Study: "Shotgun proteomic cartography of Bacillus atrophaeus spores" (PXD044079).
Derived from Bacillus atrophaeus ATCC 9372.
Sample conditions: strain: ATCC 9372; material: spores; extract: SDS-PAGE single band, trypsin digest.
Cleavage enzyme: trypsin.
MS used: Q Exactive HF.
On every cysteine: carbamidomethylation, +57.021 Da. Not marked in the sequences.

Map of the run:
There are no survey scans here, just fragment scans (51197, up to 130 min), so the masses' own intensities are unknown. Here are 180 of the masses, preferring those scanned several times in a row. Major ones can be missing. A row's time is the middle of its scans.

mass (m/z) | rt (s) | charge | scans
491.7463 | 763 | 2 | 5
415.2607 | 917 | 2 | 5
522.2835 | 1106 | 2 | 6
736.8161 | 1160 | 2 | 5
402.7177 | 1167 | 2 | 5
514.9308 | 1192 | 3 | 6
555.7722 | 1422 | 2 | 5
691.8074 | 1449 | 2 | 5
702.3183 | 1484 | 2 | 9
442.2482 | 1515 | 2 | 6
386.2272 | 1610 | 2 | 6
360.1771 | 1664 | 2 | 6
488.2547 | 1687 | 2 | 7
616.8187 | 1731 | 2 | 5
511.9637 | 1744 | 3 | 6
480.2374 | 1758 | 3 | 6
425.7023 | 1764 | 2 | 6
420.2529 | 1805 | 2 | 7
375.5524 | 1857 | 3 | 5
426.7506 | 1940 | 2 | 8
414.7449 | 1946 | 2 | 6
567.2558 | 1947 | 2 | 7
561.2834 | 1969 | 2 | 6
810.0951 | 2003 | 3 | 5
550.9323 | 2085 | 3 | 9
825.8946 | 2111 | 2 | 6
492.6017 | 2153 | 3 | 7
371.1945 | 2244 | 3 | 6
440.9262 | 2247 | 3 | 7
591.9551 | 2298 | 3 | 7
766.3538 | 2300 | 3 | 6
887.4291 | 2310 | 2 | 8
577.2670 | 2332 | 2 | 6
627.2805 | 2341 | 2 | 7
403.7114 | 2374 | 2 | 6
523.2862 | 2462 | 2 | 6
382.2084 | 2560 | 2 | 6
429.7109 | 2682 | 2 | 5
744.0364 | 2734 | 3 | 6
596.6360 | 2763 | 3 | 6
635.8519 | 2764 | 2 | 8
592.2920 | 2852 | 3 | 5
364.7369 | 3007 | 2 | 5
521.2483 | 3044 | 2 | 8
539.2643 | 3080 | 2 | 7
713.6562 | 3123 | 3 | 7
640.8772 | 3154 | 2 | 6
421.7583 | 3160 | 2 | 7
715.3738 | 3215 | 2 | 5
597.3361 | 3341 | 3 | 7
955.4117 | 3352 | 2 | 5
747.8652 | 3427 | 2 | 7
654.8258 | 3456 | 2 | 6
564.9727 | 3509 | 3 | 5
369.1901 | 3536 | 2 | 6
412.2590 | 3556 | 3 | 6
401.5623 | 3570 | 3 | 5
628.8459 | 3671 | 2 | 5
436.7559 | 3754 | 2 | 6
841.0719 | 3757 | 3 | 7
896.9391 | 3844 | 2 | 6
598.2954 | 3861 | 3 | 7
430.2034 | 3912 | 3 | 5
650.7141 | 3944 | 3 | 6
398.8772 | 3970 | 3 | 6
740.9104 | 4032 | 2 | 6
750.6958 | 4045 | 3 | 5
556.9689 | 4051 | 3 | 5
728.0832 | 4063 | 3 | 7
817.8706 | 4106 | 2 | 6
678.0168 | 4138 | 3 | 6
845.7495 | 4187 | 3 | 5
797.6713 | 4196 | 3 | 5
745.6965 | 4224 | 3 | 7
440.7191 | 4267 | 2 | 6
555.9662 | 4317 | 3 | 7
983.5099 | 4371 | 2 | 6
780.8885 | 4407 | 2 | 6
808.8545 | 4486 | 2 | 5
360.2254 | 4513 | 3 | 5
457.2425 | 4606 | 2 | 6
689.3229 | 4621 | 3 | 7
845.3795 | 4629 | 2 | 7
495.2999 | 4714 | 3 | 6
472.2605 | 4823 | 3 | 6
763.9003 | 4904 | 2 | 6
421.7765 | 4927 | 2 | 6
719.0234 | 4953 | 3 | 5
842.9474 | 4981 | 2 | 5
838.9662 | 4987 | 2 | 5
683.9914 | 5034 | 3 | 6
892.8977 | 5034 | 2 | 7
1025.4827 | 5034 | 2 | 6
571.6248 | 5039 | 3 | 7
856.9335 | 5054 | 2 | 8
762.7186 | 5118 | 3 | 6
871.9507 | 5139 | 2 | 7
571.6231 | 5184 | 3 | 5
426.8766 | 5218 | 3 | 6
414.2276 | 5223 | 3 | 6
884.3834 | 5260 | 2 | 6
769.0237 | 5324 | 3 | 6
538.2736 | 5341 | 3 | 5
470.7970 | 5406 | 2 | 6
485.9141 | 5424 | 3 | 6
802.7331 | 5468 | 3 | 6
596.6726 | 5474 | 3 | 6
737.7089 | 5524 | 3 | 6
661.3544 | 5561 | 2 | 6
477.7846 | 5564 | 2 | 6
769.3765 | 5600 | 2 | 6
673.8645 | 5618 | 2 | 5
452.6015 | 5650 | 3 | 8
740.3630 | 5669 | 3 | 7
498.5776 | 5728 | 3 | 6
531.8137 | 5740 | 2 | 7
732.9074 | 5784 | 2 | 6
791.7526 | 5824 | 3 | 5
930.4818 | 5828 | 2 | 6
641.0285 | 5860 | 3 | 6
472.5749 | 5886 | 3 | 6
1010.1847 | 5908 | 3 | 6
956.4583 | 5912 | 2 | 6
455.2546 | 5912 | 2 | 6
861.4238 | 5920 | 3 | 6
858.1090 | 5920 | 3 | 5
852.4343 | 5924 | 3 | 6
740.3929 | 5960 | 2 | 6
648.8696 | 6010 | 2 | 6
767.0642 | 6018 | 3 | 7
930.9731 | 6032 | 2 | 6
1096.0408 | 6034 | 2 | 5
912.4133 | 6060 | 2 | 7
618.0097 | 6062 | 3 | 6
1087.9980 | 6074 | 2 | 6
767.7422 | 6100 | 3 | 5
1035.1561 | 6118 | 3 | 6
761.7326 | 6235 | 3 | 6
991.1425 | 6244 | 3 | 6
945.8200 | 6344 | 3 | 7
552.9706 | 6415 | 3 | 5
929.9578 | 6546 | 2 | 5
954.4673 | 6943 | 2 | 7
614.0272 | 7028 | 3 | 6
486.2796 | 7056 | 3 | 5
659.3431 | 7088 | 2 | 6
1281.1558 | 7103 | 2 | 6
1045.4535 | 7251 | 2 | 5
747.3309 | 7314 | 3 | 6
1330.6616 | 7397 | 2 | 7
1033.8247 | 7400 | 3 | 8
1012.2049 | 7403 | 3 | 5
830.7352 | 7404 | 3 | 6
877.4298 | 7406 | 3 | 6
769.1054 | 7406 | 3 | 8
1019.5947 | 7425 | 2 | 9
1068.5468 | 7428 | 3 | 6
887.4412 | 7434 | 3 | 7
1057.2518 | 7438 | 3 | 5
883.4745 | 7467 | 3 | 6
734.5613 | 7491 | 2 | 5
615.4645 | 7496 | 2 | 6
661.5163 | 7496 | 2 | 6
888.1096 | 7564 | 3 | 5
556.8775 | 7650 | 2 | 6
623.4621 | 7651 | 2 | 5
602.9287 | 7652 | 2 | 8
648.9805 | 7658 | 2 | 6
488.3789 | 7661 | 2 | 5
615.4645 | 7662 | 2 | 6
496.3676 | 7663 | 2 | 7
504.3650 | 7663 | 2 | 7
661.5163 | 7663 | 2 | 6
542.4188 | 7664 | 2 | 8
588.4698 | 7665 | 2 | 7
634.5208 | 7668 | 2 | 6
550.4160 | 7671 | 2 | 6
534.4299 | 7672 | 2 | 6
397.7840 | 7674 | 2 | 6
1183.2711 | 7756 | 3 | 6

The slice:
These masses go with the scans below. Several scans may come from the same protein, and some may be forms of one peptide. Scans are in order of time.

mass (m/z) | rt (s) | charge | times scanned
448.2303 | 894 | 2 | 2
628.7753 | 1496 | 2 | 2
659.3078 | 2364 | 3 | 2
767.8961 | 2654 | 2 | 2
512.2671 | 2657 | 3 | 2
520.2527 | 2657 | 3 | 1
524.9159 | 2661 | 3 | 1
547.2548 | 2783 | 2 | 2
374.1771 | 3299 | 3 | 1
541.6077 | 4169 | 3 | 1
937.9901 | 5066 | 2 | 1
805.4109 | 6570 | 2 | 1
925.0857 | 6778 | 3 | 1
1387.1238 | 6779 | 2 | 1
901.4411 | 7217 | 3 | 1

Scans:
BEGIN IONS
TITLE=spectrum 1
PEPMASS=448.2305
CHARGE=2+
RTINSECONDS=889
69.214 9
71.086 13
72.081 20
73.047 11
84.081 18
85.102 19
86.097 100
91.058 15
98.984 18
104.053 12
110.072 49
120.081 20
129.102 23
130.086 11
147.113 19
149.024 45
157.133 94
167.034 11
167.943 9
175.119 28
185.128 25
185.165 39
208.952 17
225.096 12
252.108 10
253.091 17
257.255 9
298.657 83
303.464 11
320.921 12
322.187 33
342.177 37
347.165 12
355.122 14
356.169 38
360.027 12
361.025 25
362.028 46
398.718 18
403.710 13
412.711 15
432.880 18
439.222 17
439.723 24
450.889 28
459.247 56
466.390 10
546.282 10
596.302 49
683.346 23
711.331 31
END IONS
Explained peaks: 175.119 y1; 322.187 y2; 459.247 y3; 596.302 y4; 298.657 y4 2+; 711.331 y5; 356.169 y5 2+; 412.711 y6 2+; 185.128 b2; 347.165 y5-H2O 2+; 403.710 y6-H2O 2+; 157.133 a2; 439.222 p-H2O 2+; 225.096 int(DH-CO); 253.091 int(DH); 86.097 immonium L/I; 110.072 immonium H; 120.081 immonium F
Proposed peptide: AIDHHFR (near certain)
Protein: 3-hydroxyisobutyryl-CoA hydrolase (BATR1942_02830, A0ABN3Z7M7)

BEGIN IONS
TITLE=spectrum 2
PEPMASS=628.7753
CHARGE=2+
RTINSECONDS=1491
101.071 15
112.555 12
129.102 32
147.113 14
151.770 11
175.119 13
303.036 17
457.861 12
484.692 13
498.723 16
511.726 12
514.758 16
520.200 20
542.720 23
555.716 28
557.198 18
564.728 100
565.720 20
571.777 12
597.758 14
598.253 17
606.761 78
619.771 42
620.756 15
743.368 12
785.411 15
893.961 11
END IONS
Explained peaks: -
Proposed peptide: unknown

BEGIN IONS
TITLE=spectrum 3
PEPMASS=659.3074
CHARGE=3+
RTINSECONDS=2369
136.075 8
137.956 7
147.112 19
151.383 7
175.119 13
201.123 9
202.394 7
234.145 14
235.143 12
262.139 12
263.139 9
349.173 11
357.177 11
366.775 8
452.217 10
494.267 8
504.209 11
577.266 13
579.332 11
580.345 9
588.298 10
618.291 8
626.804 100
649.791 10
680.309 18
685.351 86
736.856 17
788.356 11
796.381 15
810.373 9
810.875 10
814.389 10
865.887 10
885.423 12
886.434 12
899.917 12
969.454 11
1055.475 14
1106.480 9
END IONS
Explained peaks: 147.112 y1; 234.145 y2; 588.298 y5; 685.351 y6; 814.389 y7; 885.423 y8; 680.309 y12 2+; 736.856 y13 2+; 810.373 y14 2+; 357.177 b3; 504.209 b4; 796.381 y7-H2O; 865.887 y15-NH3 2+; 201.123 a2; 452.217 int(EPPQ); 810.875 y14 2+ isotope; 886.434 y8 isotope
Proposed peptide: LDQM[+15.9949]IGECKAEPPQESK (near certain)
Protein: 3-hydroxyisobutyryl-CoA hydrolase (BATR1942_02830, A0ABN3Z7M7)

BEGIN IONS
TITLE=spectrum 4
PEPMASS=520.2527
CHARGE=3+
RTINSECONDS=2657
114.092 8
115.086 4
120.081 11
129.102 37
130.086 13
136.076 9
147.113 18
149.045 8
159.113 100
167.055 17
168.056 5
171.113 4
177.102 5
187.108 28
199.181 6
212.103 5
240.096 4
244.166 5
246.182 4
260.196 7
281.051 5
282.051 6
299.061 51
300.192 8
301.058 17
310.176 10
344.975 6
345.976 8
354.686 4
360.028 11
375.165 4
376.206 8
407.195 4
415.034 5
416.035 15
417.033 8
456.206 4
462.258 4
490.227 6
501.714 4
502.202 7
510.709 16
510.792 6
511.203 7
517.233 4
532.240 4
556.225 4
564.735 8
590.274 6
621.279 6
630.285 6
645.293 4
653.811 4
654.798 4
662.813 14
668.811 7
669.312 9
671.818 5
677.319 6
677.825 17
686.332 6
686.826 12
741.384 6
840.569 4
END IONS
Explained peaks: 147.113 y1; 310.176 y2; 630.285 y10 2+; 686.826 y11 2+; 187.108 b2; 300.192 b3; 354.686 b6 2+; 129.102 y1-H2O; 130.086 y1-NH3; 407.195 y3-NH3; 564.735 y9-H2O 2+; 621.279 y10-H2O 2+; 677.825 y11-H2O 2+; 159.113 a2; 375.165 int(PNY); 136.076 immonium Y
Proposed peptide: SVLIDRDQSPNYK with an aluminium ion in place of three protons (+23.958 Da) (unlocalised) (toss-up)
Protein: 3-hydroxyisobutyryl-CoA hydrolase (BATR1942_02830, A0ABN3Z7M7), if the peptide is right

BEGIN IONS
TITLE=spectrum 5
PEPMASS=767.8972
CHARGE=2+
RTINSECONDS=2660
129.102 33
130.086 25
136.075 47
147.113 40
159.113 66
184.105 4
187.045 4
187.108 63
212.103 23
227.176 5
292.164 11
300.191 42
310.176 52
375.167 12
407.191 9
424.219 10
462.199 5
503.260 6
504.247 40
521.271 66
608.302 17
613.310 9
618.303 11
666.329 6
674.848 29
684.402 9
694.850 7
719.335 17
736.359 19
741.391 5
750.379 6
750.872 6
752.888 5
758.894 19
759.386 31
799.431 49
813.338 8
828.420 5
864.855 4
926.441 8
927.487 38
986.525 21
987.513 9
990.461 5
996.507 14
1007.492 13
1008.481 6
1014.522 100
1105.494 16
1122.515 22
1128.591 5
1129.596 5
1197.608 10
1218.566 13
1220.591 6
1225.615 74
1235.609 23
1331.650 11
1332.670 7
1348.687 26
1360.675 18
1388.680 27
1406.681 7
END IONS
Explained peaks: 147.113 y1; 310.176 y2; 424.219 y3; 521.271 y4; 608.302 y5; 736.359 y6; 1007.492 y8; 504.247 y8 2+; 1122.515 y9; 1235.609 y10; 618.303 y10 2+; 1348.687 y11; 674.848 y11 2+; 187.108 b2; 300.191 b3; 684.402 b6; 799.431 b7; 927.487 b8; 1014.522 b9; 1225.615 b11; 613.310 b11 2+; 1388.680 b12; 694.850 b12 2+; 129.102 y1-H2O; 130.086 y1-NH3; 292.164 y2-H2O; 407.191 y3-NH3; 503.260 y4-H2O; 719.335 y6-NH3; 990.461 y8-NH3; 1105.494 y9-NH3; 1218.566 y10-NH3; 1331.650 y11-NH3; 666.329 y11-NH3 2+; 996.507 b9-H2O; 159.113 a2; 986.525 a9; 758.894 p-H2O 2+; 759.386 p-NH3 2+; 212.103 int(PN); 227.176 int(LI); 375.167 int(PNY); 462.199 int(SPNY); 136.075 immonium Y
Proposed peptide: SVLIDRDQSPNYK (near certain)
Protein: 3-hydroxyisobutyryl-CoA hydrolase (BATR1942_02830, A0ABN3Z7M7)

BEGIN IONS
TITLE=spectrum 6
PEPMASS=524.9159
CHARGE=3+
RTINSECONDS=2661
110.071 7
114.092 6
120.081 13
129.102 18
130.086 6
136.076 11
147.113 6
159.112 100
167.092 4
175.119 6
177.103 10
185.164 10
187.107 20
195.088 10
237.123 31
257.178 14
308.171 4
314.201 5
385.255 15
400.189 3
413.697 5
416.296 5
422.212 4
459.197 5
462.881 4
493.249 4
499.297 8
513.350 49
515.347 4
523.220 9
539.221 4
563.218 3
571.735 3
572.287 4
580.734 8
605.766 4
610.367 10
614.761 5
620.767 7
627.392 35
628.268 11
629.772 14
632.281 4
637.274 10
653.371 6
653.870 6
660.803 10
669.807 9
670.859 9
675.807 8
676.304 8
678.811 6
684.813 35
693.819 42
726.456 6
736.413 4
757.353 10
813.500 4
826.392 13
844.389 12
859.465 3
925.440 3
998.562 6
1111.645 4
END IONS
Compared with scan 5, the neutral mass is about 37.95 Da heavier. The peaks in common include scan 5's b2 and y1. Moved by the same mass, divided by the ion's charge: scan 5's b11 2+ to 632.281, y8 2+ to 523.220, y10 2+ to 637.274, y11 2+ to 693.819.
Explained peaks: 147.113 y1; 523.220 y8 2+; 580.734 y9 2+; 637.274 y10 2+; 693.819 y11 2+; 462.881 y11 3+; 187.107 b2; 632.281 b11 2+; 129.102 y1-H2O; 130.086 y1-NH3; 571.735 y9-H2O 2+; 628.268 y10-H2O 2+; 684.813 y11-H2O 2+; 159.112 a2; 136.076 immonium Y
Proposed peptide: SVLIDRDQSPNYK, carrying a calcium ion in place of two protons (+37.947 Da) at an undetermined site (very likely)
Protein: 3-hydroxyisobutyryl-CoA hydrolase (BATR1942_02830, A0ABN3Z7M7)

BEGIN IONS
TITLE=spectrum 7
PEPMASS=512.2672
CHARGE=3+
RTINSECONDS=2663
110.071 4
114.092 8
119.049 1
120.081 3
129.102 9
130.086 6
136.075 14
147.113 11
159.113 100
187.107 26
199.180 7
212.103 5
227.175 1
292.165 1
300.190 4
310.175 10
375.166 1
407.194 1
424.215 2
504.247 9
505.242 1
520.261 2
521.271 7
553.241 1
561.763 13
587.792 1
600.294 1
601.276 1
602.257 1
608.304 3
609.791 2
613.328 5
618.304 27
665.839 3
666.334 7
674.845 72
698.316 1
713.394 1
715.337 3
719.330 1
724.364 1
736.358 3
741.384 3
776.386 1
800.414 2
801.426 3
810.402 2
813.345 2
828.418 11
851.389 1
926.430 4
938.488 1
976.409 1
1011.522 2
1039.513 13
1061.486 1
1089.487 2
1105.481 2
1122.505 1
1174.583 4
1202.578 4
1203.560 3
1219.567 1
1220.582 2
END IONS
The same neutral mass as scan 5, in a different charge state and at about the same time. Recurring here: scan 5's y3, y4, y5, y6, y8 2+, y9, y10 2+ and y11 2+.
Explained peaks: 147.113 y1; 310.175 y2; 424.215 y3; 521.271 y4; 608.304 y5; 736.358 y6; 851.389 y7; 504.247 y8 2+; 1122.505 y9; 561.763 y9 2+; 618.304 y10 2+; 674.845 y11 2+; 187.107 b2; 300.190 b3; 129.102 y1-H2O; 130.086 y1-NH3; 292.165 y2-H2O; 407.194 y3-NH3; 719.330 y6-NH3; 1105.481 y9-NH3; 553.241 y9-NH3 2+; 609.791 y10-NH3 2+; 665.839 y11-H2O 2+; 666.334 y11-NH3 2+; 159.113 a2; 199.180 int(LI-CO); 212.103 int(PN); 227.175 int(LI); 375.166 int(PNY); 136.075 immonium Y
Proposed peptide: SVLIDRDQSPNYK (near certain)
Protein: 3-hydroxyisobutyryl-CoA hydrolase (BATR1942_02830, A0ABN3Z7M7)

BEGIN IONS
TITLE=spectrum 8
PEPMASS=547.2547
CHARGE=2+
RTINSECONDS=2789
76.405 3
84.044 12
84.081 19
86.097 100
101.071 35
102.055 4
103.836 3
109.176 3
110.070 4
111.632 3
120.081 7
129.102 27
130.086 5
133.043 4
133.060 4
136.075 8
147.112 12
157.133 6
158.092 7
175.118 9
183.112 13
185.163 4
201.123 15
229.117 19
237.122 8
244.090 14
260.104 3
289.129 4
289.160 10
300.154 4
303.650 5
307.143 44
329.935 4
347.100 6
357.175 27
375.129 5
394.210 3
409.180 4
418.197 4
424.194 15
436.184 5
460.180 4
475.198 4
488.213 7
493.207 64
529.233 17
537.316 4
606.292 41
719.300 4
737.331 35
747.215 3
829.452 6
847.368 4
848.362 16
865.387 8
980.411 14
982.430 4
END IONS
Explained peaks: 147.112 y1; 307.143 y2; 436.184 y3; 493.207 y4; 606.292 y5; 303.650 y5 2+; 737.331 y6; 865.387 y7; 980.411 y8; 229.117 b2; 357.175 b3; 488.213 b4; 129.102 y1-H2O; 130.086 y1-NH3; 475.198 y4-H2O; 847.368 y7-H2O; 848.362 y7-NH3; 424.194 y7-H2O 2+; 201.123 a2; 244.090 int(DQ); 260.104 int(QM); 300.154 int(IGE); 347.100 int(GEC); 375.129 int(DQM); 84.044 immonium E-H2O; 84.081 immonium K-NH3; 86.097 immonium L/I; 101.071 immonium Q; 102.055 immonium E; 133.043 immonium C(cam)
Proposed peptide: LDQMIGECK (near certain)
Protein: 3-hydroxyisobutyryl-CoA hydrolase (BATR1942_02830, A0ABN3Z7M7)

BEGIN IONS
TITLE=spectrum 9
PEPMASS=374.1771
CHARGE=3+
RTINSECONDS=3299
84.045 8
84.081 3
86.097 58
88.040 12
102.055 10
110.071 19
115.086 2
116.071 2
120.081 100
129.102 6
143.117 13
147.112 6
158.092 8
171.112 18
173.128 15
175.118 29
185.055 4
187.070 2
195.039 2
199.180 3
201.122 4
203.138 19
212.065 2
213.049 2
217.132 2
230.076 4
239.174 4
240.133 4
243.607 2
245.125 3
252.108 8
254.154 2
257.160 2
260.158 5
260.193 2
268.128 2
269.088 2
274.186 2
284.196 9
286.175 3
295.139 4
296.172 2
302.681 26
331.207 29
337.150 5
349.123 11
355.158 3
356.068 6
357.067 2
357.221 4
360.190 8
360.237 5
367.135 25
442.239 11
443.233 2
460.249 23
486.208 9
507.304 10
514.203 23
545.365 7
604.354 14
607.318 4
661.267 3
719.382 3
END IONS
Explained peaks: 175.118 y1; 274.186 y2; 331.207 y3; 460.249 y4; 607.318 y5; 252.108 b2; 367.135 b3; 514.203 b4; 661.267 b5; 158.092 y1-NH3; 257.160 y2-NH3; 442.239 y4-H2O; 349.123 b3-H2O; 486.208 a4; 187.070 int(EG); 230.076 int(ND); 84.045 immonium E-H2O; 88.040 immonium D; 102.055 immonium E; 110.071 immonium H; 120.081 immonium F
Proposed peptide: HNDFFEGVR (near certain)
Protein: 3-hydroxyisobutyryl-CoA hydrolase (BATR1942_02830, A0ABN3Z7M7)

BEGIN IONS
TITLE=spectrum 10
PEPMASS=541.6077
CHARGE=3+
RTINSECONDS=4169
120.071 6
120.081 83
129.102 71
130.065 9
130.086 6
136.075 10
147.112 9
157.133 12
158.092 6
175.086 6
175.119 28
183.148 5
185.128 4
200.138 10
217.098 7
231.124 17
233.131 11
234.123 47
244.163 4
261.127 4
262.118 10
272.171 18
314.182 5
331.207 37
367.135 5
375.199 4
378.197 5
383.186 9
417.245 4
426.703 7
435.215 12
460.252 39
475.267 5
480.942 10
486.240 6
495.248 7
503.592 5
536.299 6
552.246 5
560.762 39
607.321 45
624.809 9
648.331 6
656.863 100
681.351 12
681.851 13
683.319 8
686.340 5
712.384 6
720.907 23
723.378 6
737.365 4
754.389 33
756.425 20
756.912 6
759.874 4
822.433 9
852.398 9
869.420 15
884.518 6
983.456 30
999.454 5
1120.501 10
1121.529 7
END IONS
Against scan 9, this peptide measures about 502.29 Da heavier. Recurring here: that scan's y1, y3, y4 and y5. Shifted by that mass: that scan's b2 to 754.389 (b6 here), b3 to 869.420 (b7 here).
Explained peaks: 175.119 y1; 331.207 y3; 460.252 y4; 607.321 y5; 983.456 y8; 1120.501 y9; 560.762 y9 2+; 624.809 y10 2+; 681.351 y11 2+; 503.592 y12 3+; 262.118 b2; 375.199 b3; 754.389 b6; 869.420 b7; 435.215 b7 2+; 158.092 y1-NH3; 314.182 y3-NH3; 552.246 y9-NH3 2+; 737.365 b6-NH3; 852.398 b7-NH3; 426.703 b7-NH3 2+; 999.454 b8-NH3; 234.123 a2; 367.135 int(HND); 120.081 immonium F; 681.851 y11 2+ isotope
Proposed peptide: NFLKHNDFFEGVR (near certain)
Protein: 3-hydroxyisobutyryl-CoA hydrolase (BATR1942_02830, A0ABN3Z7M7)

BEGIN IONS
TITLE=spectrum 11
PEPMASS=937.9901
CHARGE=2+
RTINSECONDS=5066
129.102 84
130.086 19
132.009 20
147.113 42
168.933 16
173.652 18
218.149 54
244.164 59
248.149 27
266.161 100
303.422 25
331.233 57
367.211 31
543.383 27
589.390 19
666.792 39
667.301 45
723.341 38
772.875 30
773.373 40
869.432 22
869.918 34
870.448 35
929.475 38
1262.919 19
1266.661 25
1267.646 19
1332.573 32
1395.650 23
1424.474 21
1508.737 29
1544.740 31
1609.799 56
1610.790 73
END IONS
Explained peaks: 147.113 y1; 218.149 y2; 331.233 y3; 543.383 y5; 1266.661 y11; 1508.737 y13; 1609.799 y14; 266.161 b2; 367.211 b3; 1332.573 b11; 666.792 b11 2+; 723.341 b12 2+; 1544.740 b13; 772.875 b13 2+; 129.102 y1-H2O; 130.086 y1-NH3; 248.149 b2-H2O; 929.475 p-NH3 2+; 773.373 b13 2+ isotope; 1610.790 y14 isotope
Proposed peptide: HKTLEECFATDLVLAK (near certain)
Protein: 3-hydroxyisobutyryl-CoA hydrolase (BATR1942_02830, A0ABN3Z7M7)

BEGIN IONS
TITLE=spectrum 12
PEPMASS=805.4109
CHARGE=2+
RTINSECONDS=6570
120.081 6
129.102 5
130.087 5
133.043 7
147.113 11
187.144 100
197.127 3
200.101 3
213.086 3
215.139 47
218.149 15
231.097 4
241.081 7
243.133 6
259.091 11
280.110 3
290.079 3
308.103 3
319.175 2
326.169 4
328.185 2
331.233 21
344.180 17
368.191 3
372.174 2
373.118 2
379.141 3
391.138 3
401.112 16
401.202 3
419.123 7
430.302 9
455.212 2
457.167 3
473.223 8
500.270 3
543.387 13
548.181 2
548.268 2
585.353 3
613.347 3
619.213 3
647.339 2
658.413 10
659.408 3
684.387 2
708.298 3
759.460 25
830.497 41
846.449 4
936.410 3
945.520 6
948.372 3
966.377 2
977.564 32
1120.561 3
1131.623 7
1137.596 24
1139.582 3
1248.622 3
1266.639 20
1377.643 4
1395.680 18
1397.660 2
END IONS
Relative to scan 11, this peptide measures about 265.16 Da lighter. Shared peaks include scan 11's y1, y2, y3, y5 and y11.
Explained peaks: 147.113 y1; 218.149 y2; 331.233 y3; 430.302 y4; 543.387 y5; 658.413 y6; 759.460 y7; 830.497 y8; 977.564 y9; 1137.596 y10; 1266.639 y11; 1395.680 y12; 215.139 b2; 344.180 b3; 473.223 b4; 129.102 y1-H2O; 130.087 y1-NH3; 1120.561 y10-NH3; 1248.622 y11-H2O; 197.127 b2-H2O; 326.169 b3-H2O; 455.212 b4-H2O; 187.144 a2; 231.097 int(EE-CO); 241.081 int(EE-H2O); 243.133 int(LE); 259.091 int(EE); 280.110 int(CF-CO); 290.079 int(EC); 308.103 int(CF); 328.185 int(DLV); 372.174 int(LEE); 379.141 int(CFA); 401.112 int(EEC-H2O); 401.202 int(ATDL); 419.123 int(EEC); 120.081 immonium F; 133.043 immonium C(cam)
Proposed peptide: TLEECFATDLVLAK (near certain)
Protein: 3-hydroxyisobutyryl-CoA hydrolase (BATR1942_02830, A0ABN3Z7M7)

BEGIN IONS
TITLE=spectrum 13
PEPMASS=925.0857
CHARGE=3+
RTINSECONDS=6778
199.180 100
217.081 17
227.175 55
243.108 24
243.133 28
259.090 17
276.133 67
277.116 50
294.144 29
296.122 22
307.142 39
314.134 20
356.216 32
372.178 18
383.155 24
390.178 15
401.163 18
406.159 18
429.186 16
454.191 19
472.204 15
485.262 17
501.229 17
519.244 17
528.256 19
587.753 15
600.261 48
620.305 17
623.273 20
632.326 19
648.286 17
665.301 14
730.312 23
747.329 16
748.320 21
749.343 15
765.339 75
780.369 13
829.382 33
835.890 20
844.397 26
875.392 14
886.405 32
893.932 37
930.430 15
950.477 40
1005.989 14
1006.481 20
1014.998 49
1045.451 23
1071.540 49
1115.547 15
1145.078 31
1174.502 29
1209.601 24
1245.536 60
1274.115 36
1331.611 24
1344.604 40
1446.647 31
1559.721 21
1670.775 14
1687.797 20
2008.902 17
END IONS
Explained peaks: 294.144 y2; 765.339 y7; 429.186 b3; 528.256 b4; 730.312 b6; 829.382 b7; 930.430 b8; 1045.451 b9; 1174.502 b10; 587.753 b10 2+; 1245.536 b11; 623.273 b11 2+; 1344.604 b12; 2008.902 b17; 276.133 y2-H2O; 277.116 y2-NH3; 747.329 y7-H2O; 748.320 y7-NH3; 875.392 y8-H2O; 296.122 int(PSE-H2O); 314.134 int(PSE); 390.178 int(NQF); 401.163 int(PSES); 472.204 int(PSESA); 600.261 int(PSESAQ)
Proposed peptide: YQHVSDVTDEAVNQFFQPSESAQF (very likely)
Protein: 3-hydroxyisobutyryl-CoA hydrolase (BATR1942_02830, A0ABN3Z7M7)
Likely also present: LLEEFLELVQIDSETKHEAEICK (3+), giving 227.175 b2; 307.142 y2; 356.216 b3; 485.262 b4; 620.305 y5; 632.326 b5; 749.343 y6; 886.405 y7; 1115.547 y9; 1446.647 y12; 1687.797 y14

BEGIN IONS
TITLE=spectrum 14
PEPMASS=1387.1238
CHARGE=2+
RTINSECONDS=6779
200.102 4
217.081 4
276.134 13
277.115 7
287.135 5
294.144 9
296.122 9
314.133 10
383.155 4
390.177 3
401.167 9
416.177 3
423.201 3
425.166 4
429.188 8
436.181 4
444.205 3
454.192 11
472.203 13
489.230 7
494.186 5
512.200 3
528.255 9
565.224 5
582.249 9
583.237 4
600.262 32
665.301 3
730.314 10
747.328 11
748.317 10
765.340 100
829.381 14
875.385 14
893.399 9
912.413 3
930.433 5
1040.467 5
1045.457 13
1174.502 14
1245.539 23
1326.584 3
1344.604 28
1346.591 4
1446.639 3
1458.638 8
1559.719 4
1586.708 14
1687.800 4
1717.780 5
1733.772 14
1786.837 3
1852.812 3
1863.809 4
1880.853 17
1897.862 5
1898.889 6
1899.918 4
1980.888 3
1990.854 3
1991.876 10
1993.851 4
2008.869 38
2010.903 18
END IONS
The same neutral mass as scan 13, in a different charge state and at about the same time. Recurring here: that scan's b7, b8, b9, b10, b11, b12, y2 and y7.
Explained peaks: 294.144 y2; 765.340 y7; 893.399 y8; 1040.467 y9; 429.188 b3; 528.255 b4; 730.314 b6; 829.381 b7; 930.433 b8; 1045.457 b9; 1174.502 b10; 1245.539 b11; 1344.604 b12; 1458.638 b13; 1586.708 b14; 1733.772 b15; 1880.853 b16; 276.134 y2-H2O; 277.115 y2-NH3; 747.328 y7-H2O; 748.317 y7-NH3; 875.385 y8-H2O; 912.413 b8-H2O; 1326.584 b12-H2O; 1863.809 b16-NH3; 1991.876 b17-NH3; 200.102 int(AQ); 217.081 int(TD); 287.135 int(SAQ); 296.122 int(PSE-H2O); 314.133 int(PSE); 390.177 int(NQF); 401.167 int(PSES); 416.177 int(ESAQ); 423.201 int(QFF); 472.203 int(PSESA); 600.262 int(PSESAQ)
Proposed peptide: YQHVSDVTDEAVNQFFQPSESAQF (near certain)
Protein: 3-hydroxyisobutyryl-CoA hydrolase (BATR1942_02830, A0ABN3Z7M7)

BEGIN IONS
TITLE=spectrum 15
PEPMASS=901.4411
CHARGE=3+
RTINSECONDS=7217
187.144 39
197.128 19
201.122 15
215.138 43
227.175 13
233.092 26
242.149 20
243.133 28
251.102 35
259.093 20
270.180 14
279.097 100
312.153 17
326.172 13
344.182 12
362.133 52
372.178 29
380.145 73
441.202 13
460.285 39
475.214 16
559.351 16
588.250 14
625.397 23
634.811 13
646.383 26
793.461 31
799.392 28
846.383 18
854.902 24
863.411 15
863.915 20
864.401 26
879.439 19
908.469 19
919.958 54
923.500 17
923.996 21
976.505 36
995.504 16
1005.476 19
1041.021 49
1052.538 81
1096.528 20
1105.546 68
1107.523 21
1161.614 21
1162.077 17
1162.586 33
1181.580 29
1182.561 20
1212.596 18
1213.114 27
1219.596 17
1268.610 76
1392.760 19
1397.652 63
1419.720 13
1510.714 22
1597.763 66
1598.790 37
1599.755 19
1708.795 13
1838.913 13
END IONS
Explained peaks: 460.285 y4; 559.351 y5; 646.383 y6; 793.461 y7; 908.469 y8; 995.504 y9; 1052.538 y10; 1181.580 y11; 1268.610 y12; 634.811 y12 2+; 1397.652 y13; 1510.714 y14; 1597.763 y15; 799.392 y15 2+; 863.411 y16 2+; 1838.913 y17; 919.958 y17 2+; 976.505 y18 2+; 1041.021 y19 2+; 1162.077 y21 2+; 1212.596 y22 2+; 279.097 b2; 380.145 b3; 864.401 b7; 1105.546 b9; 1708.795 y16-NH3; 854.902 y16-NH3 2+; 1096.528 y20-H2O 2+; 362.133 b3-H2O; 475.214 b4-H2O; 846.383 b7-H2O; 251.102 a2; 187.144 int(TL-CO); 197.128 int(TL-H2O); 201.122 int(SL); 215.138 int(TL); 227.175 int(IL); 242.149 int(LQ); 243.133 int(LE); 259.093 int(EE); 326.172 int(TLE-H2O); 344.182 int(TLE); 372.178 int(LEE); 863.915 y16 2+ isotope; 1162.586 y21 2+ isotope
Proposed peptide: YDTLEEILQSLESEGSDFSVNAKK (near certain)
Protein: 3-hydroxyisobutyryl-CoA hydrolase (BATR1942_02830, A0ABN3Z7M7)

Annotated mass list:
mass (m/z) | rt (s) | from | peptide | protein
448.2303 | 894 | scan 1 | AIDHHFR | 3-hydroxyisobutyryl-CoA hydrolase (A0ABN3Z7M7)
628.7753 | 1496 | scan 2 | unknown | -
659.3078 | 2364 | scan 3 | LDQM[+15.9949]IGECKAEPPQESK | 3-hydroxyisobutyryl-CoA hydrolase (A0ABN3Z7M7)
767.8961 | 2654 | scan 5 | SVLIDRDQSPNYK | 3-hydroxyisobutyryl-CoA hydrolase (A0ABN3Z7M7)
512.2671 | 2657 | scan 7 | SVLIDRDQSPNYK | 3-hydroxyisobutyryl-CoA hydrolase (A0ABN3Z7M7)
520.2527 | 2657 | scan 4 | SVLIDRDQSPNYK, carrying an aluminium ion in place of three protons (+23.958 Da) at an undetermined site (only a guess) | 3-hydroxyisobutyryl-CoA hydrolase (A0ABN3Z7M7), if the peptide is right
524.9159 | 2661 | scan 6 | SVLIDRDQSPNYK with a calcium ion in place of two protons (+37.947 Da) (unlocalised) | 3-hydroxyisobutyryl-CoA hydrolase (A0ABN3Z7M7)
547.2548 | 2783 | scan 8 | LDQMIGECK | 3-hydroxyisobutyryl-CoA hydrolase (A0ABN3Z7M7)
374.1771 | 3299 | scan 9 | HNDFFEGVR | 3-hydroxyisobutyryl-CoA hydrolase (A0ABN3Z7M7)
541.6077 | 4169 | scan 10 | NFLKHNDFFEGVR | 3-hydroxyisobutyryl-CoA hydrolase (A0ABN3Z7M7)
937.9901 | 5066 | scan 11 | HKTLEECFATDLVLAK | 3-hydroxyisobutyryl-CoA hydrolase (A0ABN3Z7M7)
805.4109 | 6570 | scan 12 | TLEECFATDLVLAK | 3-hydroxyisobutyryl-CoA hydrolase (A0ABN3Z7M7)
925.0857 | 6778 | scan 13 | YQHVSDVTDEAVNQFFQPSESAQF | 3-hydroxyisobutyryl-CoA hydrolase (A0ABN3Z7M7)
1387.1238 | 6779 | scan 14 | YQHVSDVTDEAVNQFFQPSESAQF | 3-hydroxyisobutyryl-CoA hydrolase (A0ABN3Z7M7)
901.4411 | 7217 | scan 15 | YDTLEEILQSLESEGSDFSVNAKK | 3-hydroxyisobutyryl-CoA hydrolase (A0ABN3Z7M7)

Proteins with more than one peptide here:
- Scans 1, 3, 5, 6, 7, 8, 9, 10, 11, 12, 13, 14 and 15: 10 peptides of 3-hydroxyisobutyryl-CoA hydrolase (BATR1942_02830, A0ABN3Z7M7). These scans cover residues 213-229, 236-266 and 288-353 of its 353 residues. Scan 4 may belong here too.